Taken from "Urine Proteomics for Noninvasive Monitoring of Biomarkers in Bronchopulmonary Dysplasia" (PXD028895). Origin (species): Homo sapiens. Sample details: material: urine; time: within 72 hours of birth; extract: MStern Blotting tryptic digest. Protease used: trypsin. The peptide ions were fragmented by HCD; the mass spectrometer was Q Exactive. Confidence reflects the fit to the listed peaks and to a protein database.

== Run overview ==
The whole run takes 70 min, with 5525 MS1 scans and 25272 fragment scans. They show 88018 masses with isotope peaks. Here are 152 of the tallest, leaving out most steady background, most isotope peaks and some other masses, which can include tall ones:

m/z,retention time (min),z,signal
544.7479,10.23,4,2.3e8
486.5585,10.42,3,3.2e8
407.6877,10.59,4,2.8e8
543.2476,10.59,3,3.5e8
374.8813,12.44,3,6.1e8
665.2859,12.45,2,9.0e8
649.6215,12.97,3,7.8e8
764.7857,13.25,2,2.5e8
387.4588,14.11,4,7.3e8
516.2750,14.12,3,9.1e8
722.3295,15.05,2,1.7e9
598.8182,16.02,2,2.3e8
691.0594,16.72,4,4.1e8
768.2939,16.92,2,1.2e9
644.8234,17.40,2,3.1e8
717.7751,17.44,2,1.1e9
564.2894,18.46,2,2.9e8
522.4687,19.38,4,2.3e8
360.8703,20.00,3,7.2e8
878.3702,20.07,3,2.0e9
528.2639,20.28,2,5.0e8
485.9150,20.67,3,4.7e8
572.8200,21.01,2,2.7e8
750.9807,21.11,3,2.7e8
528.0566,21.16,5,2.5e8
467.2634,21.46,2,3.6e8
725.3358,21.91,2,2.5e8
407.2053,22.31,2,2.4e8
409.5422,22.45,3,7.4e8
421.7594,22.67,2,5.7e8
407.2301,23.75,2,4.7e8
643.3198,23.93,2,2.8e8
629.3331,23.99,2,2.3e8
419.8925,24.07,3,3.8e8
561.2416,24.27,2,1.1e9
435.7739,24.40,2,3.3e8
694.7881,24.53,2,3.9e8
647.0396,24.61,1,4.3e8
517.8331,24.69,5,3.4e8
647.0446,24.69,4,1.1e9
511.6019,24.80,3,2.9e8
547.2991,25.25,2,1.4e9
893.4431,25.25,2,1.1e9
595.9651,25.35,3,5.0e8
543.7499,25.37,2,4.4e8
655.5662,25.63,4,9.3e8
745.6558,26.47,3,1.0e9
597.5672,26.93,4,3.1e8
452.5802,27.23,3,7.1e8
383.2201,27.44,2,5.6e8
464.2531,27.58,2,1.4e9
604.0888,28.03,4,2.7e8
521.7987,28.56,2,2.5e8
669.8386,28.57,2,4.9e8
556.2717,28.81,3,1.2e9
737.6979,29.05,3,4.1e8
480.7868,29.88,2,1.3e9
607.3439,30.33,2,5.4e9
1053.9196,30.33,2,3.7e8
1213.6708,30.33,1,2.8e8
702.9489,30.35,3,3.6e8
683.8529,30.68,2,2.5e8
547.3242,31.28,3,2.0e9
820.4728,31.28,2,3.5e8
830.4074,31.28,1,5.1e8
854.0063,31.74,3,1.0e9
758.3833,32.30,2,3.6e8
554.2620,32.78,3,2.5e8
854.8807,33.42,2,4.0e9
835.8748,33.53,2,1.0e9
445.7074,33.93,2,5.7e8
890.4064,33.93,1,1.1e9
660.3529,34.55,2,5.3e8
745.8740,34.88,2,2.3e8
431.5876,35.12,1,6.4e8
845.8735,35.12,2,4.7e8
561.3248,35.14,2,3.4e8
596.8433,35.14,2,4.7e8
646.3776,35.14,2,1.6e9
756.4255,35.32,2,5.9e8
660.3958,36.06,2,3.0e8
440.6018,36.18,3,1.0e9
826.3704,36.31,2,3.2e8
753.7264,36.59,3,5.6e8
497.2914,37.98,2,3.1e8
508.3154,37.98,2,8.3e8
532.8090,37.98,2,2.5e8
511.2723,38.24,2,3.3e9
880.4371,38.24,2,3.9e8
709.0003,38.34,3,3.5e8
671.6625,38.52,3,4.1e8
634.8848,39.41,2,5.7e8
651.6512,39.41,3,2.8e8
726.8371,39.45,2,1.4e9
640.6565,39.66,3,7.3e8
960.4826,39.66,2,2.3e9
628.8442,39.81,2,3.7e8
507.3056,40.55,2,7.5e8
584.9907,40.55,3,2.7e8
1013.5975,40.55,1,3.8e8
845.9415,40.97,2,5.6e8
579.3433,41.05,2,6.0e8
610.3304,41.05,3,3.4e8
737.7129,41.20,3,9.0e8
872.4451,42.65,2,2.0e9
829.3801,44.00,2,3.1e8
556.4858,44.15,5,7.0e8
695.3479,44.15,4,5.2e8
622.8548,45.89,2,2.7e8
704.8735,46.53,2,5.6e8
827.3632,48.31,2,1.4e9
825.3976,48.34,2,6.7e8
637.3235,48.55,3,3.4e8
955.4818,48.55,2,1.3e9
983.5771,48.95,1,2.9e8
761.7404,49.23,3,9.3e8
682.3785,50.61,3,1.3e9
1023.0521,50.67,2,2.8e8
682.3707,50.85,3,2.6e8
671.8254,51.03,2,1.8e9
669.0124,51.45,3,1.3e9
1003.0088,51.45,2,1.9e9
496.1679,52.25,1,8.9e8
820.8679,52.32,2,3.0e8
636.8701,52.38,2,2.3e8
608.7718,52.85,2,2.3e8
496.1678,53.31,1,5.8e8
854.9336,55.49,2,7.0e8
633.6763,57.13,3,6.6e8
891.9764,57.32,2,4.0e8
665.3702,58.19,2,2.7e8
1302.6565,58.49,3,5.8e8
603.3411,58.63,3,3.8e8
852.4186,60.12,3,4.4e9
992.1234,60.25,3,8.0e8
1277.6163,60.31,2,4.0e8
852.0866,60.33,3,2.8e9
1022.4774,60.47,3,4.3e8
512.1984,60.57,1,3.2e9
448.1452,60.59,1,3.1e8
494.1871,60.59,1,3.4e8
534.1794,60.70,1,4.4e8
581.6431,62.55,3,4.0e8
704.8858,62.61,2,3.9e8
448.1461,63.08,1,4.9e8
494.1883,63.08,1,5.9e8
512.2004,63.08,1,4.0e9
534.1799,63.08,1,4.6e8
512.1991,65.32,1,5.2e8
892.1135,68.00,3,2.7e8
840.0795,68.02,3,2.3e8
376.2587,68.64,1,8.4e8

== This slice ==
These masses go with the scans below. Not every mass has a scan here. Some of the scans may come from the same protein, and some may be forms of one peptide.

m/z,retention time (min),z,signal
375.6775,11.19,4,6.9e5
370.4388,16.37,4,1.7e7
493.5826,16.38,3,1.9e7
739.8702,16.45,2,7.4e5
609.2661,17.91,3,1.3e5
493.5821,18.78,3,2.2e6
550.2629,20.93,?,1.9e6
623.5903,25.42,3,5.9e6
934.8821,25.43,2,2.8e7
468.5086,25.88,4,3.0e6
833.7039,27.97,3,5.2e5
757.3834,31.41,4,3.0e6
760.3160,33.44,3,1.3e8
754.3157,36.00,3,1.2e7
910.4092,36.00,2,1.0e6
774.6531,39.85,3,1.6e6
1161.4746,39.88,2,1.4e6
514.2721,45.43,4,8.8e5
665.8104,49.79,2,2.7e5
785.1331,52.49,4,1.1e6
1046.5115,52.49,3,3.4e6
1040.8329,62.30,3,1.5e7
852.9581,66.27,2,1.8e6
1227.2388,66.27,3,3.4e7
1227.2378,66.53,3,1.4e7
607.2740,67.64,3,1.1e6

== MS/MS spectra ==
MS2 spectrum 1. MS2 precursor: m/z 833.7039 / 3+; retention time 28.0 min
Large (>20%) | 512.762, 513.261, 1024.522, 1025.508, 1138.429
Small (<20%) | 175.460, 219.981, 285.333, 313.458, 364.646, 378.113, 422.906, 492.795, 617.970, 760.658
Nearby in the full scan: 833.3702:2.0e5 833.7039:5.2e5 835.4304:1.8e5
Peak assignments: 1025.51 y8; 513.26 y8 2+
Putative peptide: C[Carbamidomethyl]DFTEDQTAEFKEAFQLFDR via the M+2 peak 40%

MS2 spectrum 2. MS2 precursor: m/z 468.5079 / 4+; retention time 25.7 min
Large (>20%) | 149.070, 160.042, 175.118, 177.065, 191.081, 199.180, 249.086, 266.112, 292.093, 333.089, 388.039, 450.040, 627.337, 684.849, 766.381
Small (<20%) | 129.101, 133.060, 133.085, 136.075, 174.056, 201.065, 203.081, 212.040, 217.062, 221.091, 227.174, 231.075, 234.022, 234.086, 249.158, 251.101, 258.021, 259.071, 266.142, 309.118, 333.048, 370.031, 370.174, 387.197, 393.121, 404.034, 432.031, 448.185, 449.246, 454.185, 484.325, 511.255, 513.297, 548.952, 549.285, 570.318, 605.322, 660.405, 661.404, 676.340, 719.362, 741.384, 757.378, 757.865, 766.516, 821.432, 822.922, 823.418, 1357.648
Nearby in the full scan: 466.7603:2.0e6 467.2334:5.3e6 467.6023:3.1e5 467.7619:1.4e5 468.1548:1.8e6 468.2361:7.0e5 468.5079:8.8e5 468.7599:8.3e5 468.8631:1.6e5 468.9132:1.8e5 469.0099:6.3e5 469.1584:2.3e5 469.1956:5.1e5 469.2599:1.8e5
Peak assignments: 175.12 y1; 387.20 y3; 741.38 y7; 449.25 y8 2+; 513.30 y9 2+; 570.32 y10 2+; 627.34 y11 2+; 684.85 y12 2+; 766.38 y13 2+; 511.26 y13 3+; 822.92 y14 2+; 548.95 y14 3+; 227.17 b2; 370.17 y3-NH3; 676.34 y12-NH3 2+; 757.38 y13-H2O 2+; 757.87 y13-NH3 2+; 199.18 a2; 136.08 immonium Y; 549.29 y14 3+ isotope
Putative peptide: LLIYDNNKRPSGIPDR 99%

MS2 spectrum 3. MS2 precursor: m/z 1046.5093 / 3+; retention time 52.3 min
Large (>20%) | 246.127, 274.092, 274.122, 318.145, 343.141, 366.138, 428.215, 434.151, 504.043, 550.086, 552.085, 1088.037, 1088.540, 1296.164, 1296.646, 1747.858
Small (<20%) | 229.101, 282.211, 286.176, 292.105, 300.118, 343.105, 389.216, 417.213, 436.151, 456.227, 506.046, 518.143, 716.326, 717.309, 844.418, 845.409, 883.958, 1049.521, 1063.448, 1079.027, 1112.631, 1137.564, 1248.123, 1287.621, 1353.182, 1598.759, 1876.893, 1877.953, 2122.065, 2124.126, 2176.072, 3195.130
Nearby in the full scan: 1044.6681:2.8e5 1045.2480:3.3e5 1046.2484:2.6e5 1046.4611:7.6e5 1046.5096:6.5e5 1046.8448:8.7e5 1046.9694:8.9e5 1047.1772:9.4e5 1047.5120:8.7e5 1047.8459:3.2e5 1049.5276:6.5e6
Peak assignments: 1112.63 y10; 1747.86 y15; 1088.04 y19 2+; 1137.56 y20 2+; 274.12 b2; 434.15 b3; 1079.03 y19-H2O 2+; 1287.62 y23-NH3 2+; 246.13 a2; 286.18 int TAL; 300.12 int PSD; 318.15 int PGY; 417.21 int PGYV; 428.22 int PSDK; 1088.54 y19 2+ isotope
Putative peptide: C[Carbamidomethyl]LC[Carbamidomethyl]LPGYVPSDKPNYC[Carbamidomethyl]TPLNTALNLEK 90%

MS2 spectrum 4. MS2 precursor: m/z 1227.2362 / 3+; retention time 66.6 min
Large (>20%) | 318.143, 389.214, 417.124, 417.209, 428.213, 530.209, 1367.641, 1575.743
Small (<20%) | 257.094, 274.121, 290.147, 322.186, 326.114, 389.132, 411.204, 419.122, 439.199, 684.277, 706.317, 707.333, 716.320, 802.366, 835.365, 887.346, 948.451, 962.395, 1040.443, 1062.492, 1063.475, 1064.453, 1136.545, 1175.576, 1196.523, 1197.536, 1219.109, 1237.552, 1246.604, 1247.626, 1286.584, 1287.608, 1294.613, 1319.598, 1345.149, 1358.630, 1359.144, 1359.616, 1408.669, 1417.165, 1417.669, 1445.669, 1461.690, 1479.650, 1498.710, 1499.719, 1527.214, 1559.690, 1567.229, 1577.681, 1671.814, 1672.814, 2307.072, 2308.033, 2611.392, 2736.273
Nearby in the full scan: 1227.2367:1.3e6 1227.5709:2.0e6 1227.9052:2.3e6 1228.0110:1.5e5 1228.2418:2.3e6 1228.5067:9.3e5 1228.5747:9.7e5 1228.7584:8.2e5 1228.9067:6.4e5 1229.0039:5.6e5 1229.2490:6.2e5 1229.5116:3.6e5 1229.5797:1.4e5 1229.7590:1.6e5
Peak assignments: none
Putative peptide: no peptide assigned

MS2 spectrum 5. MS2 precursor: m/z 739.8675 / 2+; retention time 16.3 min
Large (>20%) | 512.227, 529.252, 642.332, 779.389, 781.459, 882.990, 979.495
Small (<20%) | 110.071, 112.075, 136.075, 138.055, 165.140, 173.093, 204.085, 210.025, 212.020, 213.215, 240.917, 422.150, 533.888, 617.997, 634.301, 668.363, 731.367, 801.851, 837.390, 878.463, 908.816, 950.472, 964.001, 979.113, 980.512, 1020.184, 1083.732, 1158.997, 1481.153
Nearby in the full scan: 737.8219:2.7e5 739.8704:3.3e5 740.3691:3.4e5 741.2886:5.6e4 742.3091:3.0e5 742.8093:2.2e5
Peak assignments: 529.25 y4; 642.33 y5; 779.39 y6; 878.46 y7; 979.50 y8; 837.39 b8; 950.47 b9; 512.23 y4-NH3; 110.07 immonium H; 136.08 immonium Y
Putative peptide: YAAGHTVHLPPC[Carbamidomethyl]R 90%

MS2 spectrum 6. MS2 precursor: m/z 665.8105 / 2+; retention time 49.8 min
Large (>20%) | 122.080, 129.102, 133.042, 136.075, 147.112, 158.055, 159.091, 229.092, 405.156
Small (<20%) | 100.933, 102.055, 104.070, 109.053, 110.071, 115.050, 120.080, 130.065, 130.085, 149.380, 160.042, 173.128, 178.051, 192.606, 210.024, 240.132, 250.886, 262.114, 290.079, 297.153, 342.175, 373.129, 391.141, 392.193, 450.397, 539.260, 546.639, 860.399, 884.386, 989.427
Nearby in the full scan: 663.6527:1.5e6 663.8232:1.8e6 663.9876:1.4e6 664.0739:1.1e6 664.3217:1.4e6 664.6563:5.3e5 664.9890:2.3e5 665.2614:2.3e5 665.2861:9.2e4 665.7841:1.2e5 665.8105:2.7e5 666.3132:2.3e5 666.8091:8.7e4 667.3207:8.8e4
Peak assignments: 147.11 y1; 392.19 y3; 539.26 y4; 989.43 y8; 158.06 b1; 229.09 b2; 342.18 b3; 129.10 y1-H2O; 130.09 y1-NH3; 102.06 immonium E; 120.08 immonium F; 136.08 immonium Y
Putative peptide: [Carbamyl]-NALESYAFNMK 85%

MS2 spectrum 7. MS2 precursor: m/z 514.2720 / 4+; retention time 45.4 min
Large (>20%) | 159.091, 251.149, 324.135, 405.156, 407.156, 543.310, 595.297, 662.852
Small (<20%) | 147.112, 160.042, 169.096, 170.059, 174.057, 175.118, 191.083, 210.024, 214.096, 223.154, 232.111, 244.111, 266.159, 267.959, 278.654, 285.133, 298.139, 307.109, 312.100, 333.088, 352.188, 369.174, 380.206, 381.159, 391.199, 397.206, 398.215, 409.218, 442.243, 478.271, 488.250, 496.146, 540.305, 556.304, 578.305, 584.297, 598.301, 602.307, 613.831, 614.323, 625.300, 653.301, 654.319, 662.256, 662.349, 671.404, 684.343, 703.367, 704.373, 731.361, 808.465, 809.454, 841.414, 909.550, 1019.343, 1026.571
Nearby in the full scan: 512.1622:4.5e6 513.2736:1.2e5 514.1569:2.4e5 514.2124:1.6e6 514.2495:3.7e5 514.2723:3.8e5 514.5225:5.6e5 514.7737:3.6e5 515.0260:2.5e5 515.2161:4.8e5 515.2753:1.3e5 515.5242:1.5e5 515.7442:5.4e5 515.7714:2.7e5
Peak assignments: 147.11 y1; 543.31 y5; 671.40 y6; 808.47 y7; 478.27 y8 2+; 1026.57 y9; 578.31 y10 2+; 613.83 y11 2+; 662.35 y12 2+; 251.15 b2; 398.22 b3; 584.30 b4; 731.36 b5; 380.21 b3-H2O; 223.15 a2; 556.30 a4; 703.37 a5; 298.14 int PAE; 369.17 int PAEA; 397.21 int PGLE; 653.30 int PAEAFH; 159.09 immonium W
Putative peptide: HLFWFPAEAFHKPGLEK 99%

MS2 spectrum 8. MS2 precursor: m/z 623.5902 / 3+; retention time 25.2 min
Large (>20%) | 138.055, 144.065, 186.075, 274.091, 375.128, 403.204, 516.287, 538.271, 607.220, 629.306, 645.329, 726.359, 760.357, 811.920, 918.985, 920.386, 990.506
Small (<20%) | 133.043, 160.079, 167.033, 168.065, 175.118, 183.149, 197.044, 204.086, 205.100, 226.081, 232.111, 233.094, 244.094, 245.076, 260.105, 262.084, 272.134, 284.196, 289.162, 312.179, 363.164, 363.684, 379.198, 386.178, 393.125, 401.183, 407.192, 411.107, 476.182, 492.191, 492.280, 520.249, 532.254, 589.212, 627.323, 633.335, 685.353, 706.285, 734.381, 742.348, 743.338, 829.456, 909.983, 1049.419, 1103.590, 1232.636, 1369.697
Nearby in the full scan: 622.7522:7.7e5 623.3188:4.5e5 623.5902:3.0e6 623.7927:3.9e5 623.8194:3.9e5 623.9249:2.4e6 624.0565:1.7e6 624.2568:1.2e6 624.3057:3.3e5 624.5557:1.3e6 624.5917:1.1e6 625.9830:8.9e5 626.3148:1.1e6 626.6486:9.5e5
Peak assignments: 175.12 y1; 289.16 y2; 403.20 y3; 516.29 y4; 645.33 y5; 760.36 y6; 920.39 y7; 1049.42 y8; 233.09 b2; 393.13 b3; 492.19 b4; 607.22 b5; 706.29 b6; 272.13 y2-NH3; 386.18 y3-NH3; 627.32 y5-H2O; 742.35 y6-H2O; 589.21 b5-H2O; 205.10 a2; 476.18 int TC[Carbamidomethyl]VD; 133.04 immonium C(cam)
Putative peptide: MTC[Carbamidomethyl]VDVNEC[Carbamidomethyl]DELNNR 99%

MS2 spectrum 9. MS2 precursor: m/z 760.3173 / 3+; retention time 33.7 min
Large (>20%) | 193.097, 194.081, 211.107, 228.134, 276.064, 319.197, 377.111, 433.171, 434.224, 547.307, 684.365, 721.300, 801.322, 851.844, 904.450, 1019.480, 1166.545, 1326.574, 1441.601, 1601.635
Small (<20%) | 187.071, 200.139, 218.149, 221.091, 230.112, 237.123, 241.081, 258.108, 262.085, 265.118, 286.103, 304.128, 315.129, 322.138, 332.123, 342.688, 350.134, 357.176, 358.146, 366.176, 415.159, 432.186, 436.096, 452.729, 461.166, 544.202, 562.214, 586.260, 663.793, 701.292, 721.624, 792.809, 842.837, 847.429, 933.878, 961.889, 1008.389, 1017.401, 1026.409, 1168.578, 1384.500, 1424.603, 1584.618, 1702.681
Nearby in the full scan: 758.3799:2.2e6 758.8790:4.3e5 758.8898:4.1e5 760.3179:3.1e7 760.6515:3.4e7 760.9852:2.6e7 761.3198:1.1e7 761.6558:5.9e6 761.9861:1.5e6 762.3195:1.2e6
Peak assignments: 218.15 y2; 319.20 y3; 434.22 y4; 547.31 y5; 684.37 y6; 342.69 y6 2+; 847.43 y7; 904.45 y8; 452.73 y8 2+; 1019.48 y9; 1166.55 y10; 1326.57 y11; 663.79 y11 2+; 1441.60 y12; 721.30 y12 2+; 1601.64 y13; 801.32 y13 2+; 1702.68 y14; 851.84 y14 2+; 961.89 y16 2+; 1026.41 y17 2+; 228.13 b2; 357.18 b3; 1584.62 y13-NH3; 792.81 y13-NH3 2+; 842.84 y14-H2O 2+; 1017.40 y17-H2O 2+; 211.11 b2-NH3; 200.14 a2; 187.07 int EG; 193.10 int GY-CO; 221.09 int GY; 230.11 int QE-CO; 237.12 int YT-CO; 258.11 int QE; 262.09 int TC[Carbamidomethyl]; 265.12 int YT; 276.06 int C[Carbamidomethyl]D; 304.13 int GYT-H2O; 315.13 int QEG; 322.14 int GYT; 332.12 int EGY-H2O; 350.13 int EGY; 366.18 int HLD; 377.11 int TC[Carbamidomethyl]D; 436.10 int C[Carbamidomethyl]DC[Carbamidomethyl]
Putative peptide: VQEGYTC[Carbamidomethyl]DC[Carbamidomethyl]FDGYHLDTAK 99%

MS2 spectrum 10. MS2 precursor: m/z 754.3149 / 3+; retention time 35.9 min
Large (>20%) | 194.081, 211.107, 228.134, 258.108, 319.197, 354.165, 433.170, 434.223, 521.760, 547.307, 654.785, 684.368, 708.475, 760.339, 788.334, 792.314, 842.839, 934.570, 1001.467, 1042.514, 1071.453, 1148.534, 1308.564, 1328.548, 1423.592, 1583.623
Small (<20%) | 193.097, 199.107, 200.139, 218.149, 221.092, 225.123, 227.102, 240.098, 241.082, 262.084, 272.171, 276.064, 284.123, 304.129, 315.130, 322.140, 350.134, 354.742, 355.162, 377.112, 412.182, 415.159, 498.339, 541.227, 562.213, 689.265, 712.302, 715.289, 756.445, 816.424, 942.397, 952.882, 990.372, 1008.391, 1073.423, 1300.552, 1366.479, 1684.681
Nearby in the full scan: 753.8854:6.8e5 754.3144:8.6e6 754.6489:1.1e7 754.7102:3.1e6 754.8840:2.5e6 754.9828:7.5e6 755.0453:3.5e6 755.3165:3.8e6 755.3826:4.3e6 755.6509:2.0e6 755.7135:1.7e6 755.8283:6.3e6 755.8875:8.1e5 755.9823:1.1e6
Relative to scan 9, the neutral mass is about 18.01 Da lighter. The peaks in common include that scan's b2, y2, y3, y4, y5 and y6. Shifted by that mass, divided by the ion's charge: scan 9's y9 to 1001.47, y10 to 1148.53, y11 to 1308.56, y11 2+ to 654.79, y12 to 1423.59.
Peak assignments: 218.15 y2; 319.20 y3; 434.22 y4; 547.31 y5; 684.37 y6; 1001.47 y9; 1148.53 y10; 1308.56 y11; 654.79 y11 2+; 1423.59 y12; 712.30 y12 2+; 1583.62 y13; 792.31 y13 2+; 1684.68 y14; 842.84 y14 2+; 952.88 y16 2+; 228.13 b2; 1008.39 y17-H2O 2+; 211.11 b2-NH3; 200.14 a2; 304.13 int GYT-H2O; 315.13 int QEG; 322.14 int GYT; 350.13 int EGY; 377.11 int TC[Carbamidomethyl]D
Putative peptide: VQEGYTC[Carbamidomethyl]DC[Carbamidomethyl]FD[Dehydrated]GYHLDTAK 85%

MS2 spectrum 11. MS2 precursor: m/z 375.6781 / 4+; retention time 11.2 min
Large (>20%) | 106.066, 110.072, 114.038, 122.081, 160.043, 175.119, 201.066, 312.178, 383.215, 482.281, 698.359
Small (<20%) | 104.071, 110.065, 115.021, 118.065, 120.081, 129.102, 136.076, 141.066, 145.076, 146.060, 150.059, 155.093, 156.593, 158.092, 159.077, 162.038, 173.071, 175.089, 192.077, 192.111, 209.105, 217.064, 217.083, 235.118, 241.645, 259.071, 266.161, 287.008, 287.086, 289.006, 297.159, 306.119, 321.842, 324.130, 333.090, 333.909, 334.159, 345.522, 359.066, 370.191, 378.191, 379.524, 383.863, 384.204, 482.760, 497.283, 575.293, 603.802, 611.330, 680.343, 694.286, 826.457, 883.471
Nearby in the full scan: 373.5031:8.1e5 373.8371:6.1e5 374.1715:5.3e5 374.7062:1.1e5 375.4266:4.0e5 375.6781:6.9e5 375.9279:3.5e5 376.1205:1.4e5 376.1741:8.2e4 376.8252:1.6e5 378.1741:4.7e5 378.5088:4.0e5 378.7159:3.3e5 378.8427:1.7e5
Peak assignments: none
Putative peptide: no reliable match

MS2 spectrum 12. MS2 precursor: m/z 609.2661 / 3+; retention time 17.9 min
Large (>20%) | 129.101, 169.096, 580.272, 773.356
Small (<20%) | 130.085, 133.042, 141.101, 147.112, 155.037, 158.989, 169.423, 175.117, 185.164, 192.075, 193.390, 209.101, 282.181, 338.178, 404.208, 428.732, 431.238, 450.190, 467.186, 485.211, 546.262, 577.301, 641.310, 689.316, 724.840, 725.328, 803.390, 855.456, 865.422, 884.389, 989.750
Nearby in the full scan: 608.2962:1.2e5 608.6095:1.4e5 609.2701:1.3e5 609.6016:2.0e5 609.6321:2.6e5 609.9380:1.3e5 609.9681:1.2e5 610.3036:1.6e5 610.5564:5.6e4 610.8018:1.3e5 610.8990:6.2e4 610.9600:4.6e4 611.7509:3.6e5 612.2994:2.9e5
Peak assignments: 175.12 y1; 338.18 y2; 485.21 y3; 641.31 y5; 884.39 y7; 209.10 b2; 467.19 b4; 580.27 b5; 577.30 y5-CH4SO; 133.04 immonium C(cam)
Putative peptide: AHEEIC[Carbamidomethyl]TTNEGVM[Oxidation]YR 99%

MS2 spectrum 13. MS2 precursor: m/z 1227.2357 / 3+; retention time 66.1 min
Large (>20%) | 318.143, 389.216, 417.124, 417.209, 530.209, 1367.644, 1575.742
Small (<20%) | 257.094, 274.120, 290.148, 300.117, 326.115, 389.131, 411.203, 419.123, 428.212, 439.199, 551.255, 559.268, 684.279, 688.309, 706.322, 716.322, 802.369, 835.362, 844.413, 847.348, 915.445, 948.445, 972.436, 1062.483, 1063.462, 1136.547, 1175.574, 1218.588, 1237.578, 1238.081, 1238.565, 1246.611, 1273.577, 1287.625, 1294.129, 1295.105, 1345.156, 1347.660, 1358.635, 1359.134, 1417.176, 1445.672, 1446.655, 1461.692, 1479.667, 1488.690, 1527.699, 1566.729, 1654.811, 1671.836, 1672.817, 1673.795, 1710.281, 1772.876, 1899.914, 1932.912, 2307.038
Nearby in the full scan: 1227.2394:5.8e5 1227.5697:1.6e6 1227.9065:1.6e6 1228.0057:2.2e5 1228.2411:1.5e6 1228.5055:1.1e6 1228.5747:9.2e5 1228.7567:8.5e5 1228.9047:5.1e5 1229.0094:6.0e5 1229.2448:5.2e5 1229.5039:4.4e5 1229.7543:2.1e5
Peak assignments: none
Putative peptide: unidentified

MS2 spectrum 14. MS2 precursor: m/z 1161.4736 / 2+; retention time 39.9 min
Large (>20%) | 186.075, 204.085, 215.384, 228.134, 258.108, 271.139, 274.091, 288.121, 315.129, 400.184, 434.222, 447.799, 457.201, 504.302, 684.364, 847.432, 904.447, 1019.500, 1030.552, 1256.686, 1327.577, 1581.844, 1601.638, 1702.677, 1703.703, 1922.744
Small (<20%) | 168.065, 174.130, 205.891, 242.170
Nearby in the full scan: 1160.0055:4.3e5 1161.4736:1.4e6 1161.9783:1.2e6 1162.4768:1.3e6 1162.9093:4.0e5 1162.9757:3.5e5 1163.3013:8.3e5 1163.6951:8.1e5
Against scan 9, this peptide measures about 43.00 Da heavier. The peaks in common include scan 9's y4, y6, y7, y8, y13 and y14. Shifted by that mass: scan 9's b2 to 271.14, b3 to 400.18.
Peak assignments: 434.22 y4; 684.36 y6; 847.43 y7; 904.45 y8; 1601.64 y13; 1702.68 y14; 1922.74 y16; 271.14 b2; 400.18 b3; 457.20 b4; 258.11 int QE; 315.13 int QEG
Putative peptide: [Carbamyl]-VQEGYTC[Carbamidomethyl]DC[Carbamidomethyl]FDGYHLDTAK 90%

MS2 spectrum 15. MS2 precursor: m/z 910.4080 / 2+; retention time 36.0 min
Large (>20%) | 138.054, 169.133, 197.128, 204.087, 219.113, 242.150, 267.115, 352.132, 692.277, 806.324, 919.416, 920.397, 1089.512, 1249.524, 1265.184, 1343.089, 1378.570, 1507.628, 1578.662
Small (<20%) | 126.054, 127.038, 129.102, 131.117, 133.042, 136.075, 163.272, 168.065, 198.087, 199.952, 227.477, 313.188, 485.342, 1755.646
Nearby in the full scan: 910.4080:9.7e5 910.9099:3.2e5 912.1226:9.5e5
Peak assignments: 692.28 y6; 806.32 y7; 919.42 y8; 1089.51 y10; 1249.52 y11; 1378.57 y12; 1507.63 y13; 1578.66 y14; 242.15 b2; 313.19 b3; 133.04 immonium C(cam)
Putative peptide: LQAEEC[Carbamidomethyl]GILNGC[Carbamidomethyl]ENGR 99%

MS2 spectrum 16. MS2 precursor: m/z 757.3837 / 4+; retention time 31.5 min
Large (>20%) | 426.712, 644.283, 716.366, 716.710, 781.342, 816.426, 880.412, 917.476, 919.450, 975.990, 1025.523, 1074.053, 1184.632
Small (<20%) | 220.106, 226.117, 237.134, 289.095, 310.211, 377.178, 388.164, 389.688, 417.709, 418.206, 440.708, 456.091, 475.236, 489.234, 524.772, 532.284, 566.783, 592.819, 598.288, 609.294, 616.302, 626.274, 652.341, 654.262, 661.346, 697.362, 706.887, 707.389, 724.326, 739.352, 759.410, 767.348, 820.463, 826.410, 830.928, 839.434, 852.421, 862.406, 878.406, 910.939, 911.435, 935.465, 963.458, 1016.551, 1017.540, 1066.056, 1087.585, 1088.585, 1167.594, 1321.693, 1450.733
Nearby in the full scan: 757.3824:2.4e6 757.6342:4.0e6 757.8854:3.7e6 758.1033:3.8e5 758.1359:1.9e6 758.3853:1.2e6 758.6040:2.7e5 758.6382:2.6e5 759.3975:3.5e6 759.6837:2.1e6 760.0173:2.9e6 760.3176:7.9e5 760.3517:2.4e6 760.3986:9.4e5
Peak assignments: 532.28 y4; 759.41 y6; 816.43 y7; 917.48 y8; 1016.55 y9; 1087.59 y10; 1184.63 y11; 592.82 y11 2+; 1321.69 y12; 661.35 y12 2+; 1450.73 y13; 839.43 y15 2+; 919.45 y16 2+; 975.99 y17 2+; 1025.52 y18 2+; 1074.05 y19 2+; 716.37 y19 3+; 237.13 b2; 609.29 b5; 724.33 b6; 781.34 b7; 880.41 b8; 440.71 b8 2+; 489.23 b9 2+; 739.35 b13 2+; 1167.59 y11-NH3; 652.34 y12-H2O 2+; 830.93 y15-NH3 2+; 910.94 y16-NH3 2+; 862.41 b8-H2O; 852.42 a8; 289.10 int C[Carbamidomethyl]Q; 310.21 int PVI; 388.16 int C[Carbamidomethyl]QV; 911.44 y16-NH3 2+ isotope
Putative peptide: VHKEDDGVPVIC[Carbamidomethyl]QVEHPAVTGNLQTQR 99%

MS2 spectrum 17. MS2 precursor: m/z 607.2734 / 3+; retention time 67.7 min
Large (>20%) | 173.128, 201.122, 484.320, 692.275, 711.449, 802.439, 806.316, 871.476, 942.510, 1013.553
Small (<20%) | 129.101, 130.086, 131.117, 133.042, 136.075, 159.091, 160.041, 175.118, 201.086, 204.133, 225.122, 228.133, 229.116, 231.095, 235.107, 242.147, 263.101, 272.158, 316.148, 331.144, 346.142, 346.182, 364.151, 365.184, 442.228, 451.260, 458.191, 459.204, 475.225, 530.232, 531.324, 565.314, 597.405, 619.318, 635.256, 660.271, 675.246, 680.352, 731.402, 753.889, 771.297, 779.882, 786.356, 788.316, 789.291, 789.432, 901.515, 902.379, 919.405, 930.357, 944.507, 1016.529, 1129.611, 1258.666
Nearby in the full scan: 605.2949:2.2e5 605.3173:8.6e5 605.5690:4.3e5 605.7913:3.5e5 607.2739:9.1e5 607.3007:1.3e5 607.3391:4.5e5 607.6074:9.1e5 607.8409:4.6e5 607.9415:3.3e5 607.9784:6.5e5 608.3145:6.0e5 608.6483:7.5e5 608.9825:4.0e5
The same neutral mass as scan 15, in a different charge state, but 32 min later. The peaks in common include scan 15's b2, y6, y7 and y8.
Peak assignments: 175.12 y1; 346.18 y3; 475.23 y4; 635.26 y5; 692.28 y6; 806.32 y7; 919.41 y8; 242.15 b2; 442.23 b4; 788.32 b7; 458.19 y4-NH3; 675.25 y6-NH3; 789.29 y7-NH3; 902.38 y8-NH3; 225.12 b2-NH3; 771.30 b7-NH3; 331.14 int C[Carbamidomethyl]GI; 133.04 immonium C(cam)
Putative peptide: LQAEEC[Carbamidomethyl]GILNGC[Carbamidomethyl]ENGR 99%

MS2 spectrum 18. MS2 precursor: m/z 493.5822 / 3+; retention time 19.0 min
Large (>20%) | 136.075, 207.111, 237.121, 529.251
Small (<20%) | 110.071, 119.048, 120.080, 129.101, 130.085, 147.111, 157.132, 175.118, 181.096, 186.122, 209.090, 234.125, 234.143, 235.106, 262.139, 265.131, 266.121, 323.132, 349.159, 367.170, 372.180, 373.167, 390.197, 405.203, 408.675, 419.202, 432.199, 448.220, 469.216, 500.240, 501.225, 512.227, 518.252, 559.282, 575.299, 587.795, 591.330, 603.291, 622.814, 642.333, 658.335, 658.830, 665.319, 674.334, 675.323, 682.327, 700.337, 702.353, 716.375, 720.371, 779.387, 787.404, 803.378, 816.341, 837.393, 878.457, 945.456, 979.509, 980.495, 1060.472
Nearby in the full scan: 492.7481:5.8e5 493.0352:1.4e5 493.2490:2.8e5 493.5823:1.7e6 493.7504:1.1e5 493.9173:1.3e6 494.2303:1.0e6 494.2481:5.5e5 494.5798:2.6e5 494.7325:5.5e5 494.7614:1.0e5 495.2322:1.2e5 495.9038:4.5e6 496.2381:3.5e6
The same neutral mass as scan 5, at another charge, but 3 min later. Shared peaks include scan 5's b8, y4, y5, y6, y7 and y8.
Peak assignments: 175.12 y1; 432.20 y3; 529.25 y4; 265.13 y4 2+; 642.33 y5; 779.39 y6; 390.20 y6 2+; 878.46 y7; 979.51 y8; 622.81 y11 2+; 658.34 y12 2+; 235.11 b2; 700.34 b7; 837.39 b8; 419.20 b8 2+; 512.23 y4-NH3; 682.33 b7-H2O; 207.11 a2; 266.12 int AGH; 367.17 int AGHT; 110.07 immonium H; 136.08 immonium Y
Putative peptide: YAAGHTVHLPPC[Carbamidomethyl]R 99%

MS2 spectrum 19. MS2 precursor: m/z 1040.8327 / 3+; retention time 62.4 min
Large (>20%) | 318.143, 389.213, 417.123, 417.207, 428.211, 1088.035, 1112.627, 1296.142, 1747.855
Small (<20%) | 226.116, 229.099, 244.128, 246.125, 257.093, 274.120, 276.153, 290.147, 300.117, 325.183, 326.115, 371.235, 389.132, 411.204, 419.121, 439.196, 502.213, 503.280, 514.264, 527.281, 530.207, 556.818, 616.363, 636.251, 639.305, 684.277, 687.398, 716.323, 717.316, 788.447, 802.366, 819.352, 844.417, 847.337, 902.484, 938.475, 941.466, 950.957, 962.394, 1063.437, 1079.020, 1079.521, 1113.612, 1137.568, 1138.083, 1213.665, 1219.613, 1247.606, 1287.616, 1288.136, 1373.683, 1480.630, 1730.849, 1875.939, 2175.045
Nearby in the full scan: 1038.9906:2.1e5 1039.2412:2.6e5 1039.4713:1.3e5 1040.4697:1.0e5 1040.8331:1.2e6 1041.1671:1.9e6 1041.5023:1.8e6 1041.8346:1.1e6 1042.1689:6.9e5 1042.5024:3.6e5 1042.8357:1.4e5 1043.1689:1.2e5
Peak assignments: none
Putative peptide: unknown

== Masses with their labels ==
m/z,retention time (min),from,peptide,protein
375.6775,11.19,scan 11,unassigned,-
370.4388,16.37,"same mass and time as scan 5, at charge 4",YAAGHTVHLPPC[Carbamidomethyl]R,FBLN2
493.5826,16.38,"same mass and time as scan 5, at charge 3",YAAGHTVHLPPC[Carbamidomethyl]R,FBLN2
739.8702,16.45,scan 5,YAAGHTVHLPPC[Carbamidomethyl]R,FBLN2
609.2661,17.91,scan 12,AHEEIC[Carbamidomethyl]TTNEGVM[Oxidation]YR,FN1
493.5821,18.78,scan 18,YAAGHTVHLPPC[Carbamidomethyl]R,FBLN2
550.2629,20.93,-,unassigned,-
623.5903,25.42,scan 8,MTC[Carbamidomethyl]VDVNEC[Carbamidomethyl]DELNNR,LTBP1
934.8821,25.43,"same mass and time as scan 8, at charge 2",MTC[Carbamidomethyl]VDVNEC[Carbamidomethyl]DELNNR,LTBP1
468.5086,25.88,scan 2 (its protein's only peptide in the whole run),LLIYDNNKRPSGIPDR,IGLV1-51 (rests on one peptide)
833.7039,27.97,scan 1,C[Carbamidomethyl]DFTEDQTAEFKEAFQLFDR via the M+2 peak (only a guess),"MYL6, if the peptide is right"
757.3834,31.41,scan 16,VHKEDDGVPVIC[Carbamidomethyl]QVEHPAVTGNLQTQR,CADM1
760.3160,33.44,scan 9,VQEGYTC[Carbamidomethyl]DC[Carbamidomethyl]FDGYHLDTAK,LTBP1
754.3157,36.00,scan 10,VQEGYTC[Carbamidomethyl]DC[Carbamidomethyl]FD[Dehydrated]GYHLDTAK,LTBP1
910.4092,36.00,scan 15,LQAEEC[Carbamidomethyl]GILNGC[Carbamidomethyl]ENGR,LTBP1 (or a close relative)
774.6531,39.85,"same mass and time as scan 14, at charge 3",[Carbamyl]-VQEGYTC[Carbamidomethyl]DC[Carbamidomethyl]FDGYHLDTAK,LTBP1
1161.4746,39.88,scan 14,[Carbamyl]-VQEGYTC[Carbamidomethyl]DC[Carbamidomethyl]FDGYHLDTAK,LTBP1
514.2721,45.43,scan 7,HLFWFPAEAFHKPGLEK,SUSD5
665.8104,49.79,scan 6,[Carbamyl]-NALESYAFNMK,HSPA1A (or a close relative)
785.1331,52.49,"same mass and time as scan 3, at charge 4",C[Carbamidomethyl]LC[Carbamidomethyl]LPGYVPSDKPNYC[Carbamidomethyl]TPLNTALNLEK,LTBP1
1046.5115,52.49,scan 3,C[Carbamidomethyl]LC[Carbamidomethyl]LPGYVPSDKPNYC[Carbamidomethyl]TPLNTALNLEK,LTBP1
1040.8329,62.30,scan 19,unassigned,-
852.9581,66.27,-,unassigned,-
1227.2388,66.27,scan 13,unassigned,-
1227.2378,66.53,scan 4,unassigned,-
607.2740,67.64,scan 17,LQAEEC[Carbamidomethyl]GILNGC[Carbamidomethyl]ENGR,LTBP1 (or a close relative)

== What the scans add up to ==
- Scans 3, 8, 9, 10, 14, 15 and 17: 4 peptides of Latent-transforming growth factor beta-binding protein 1 (LTBP1, Q14766). These scans cover residues 1620-1635, 1639-1672 and 1690-1716 of its 1721 residues. 1 of the peptides could also come from a close relative.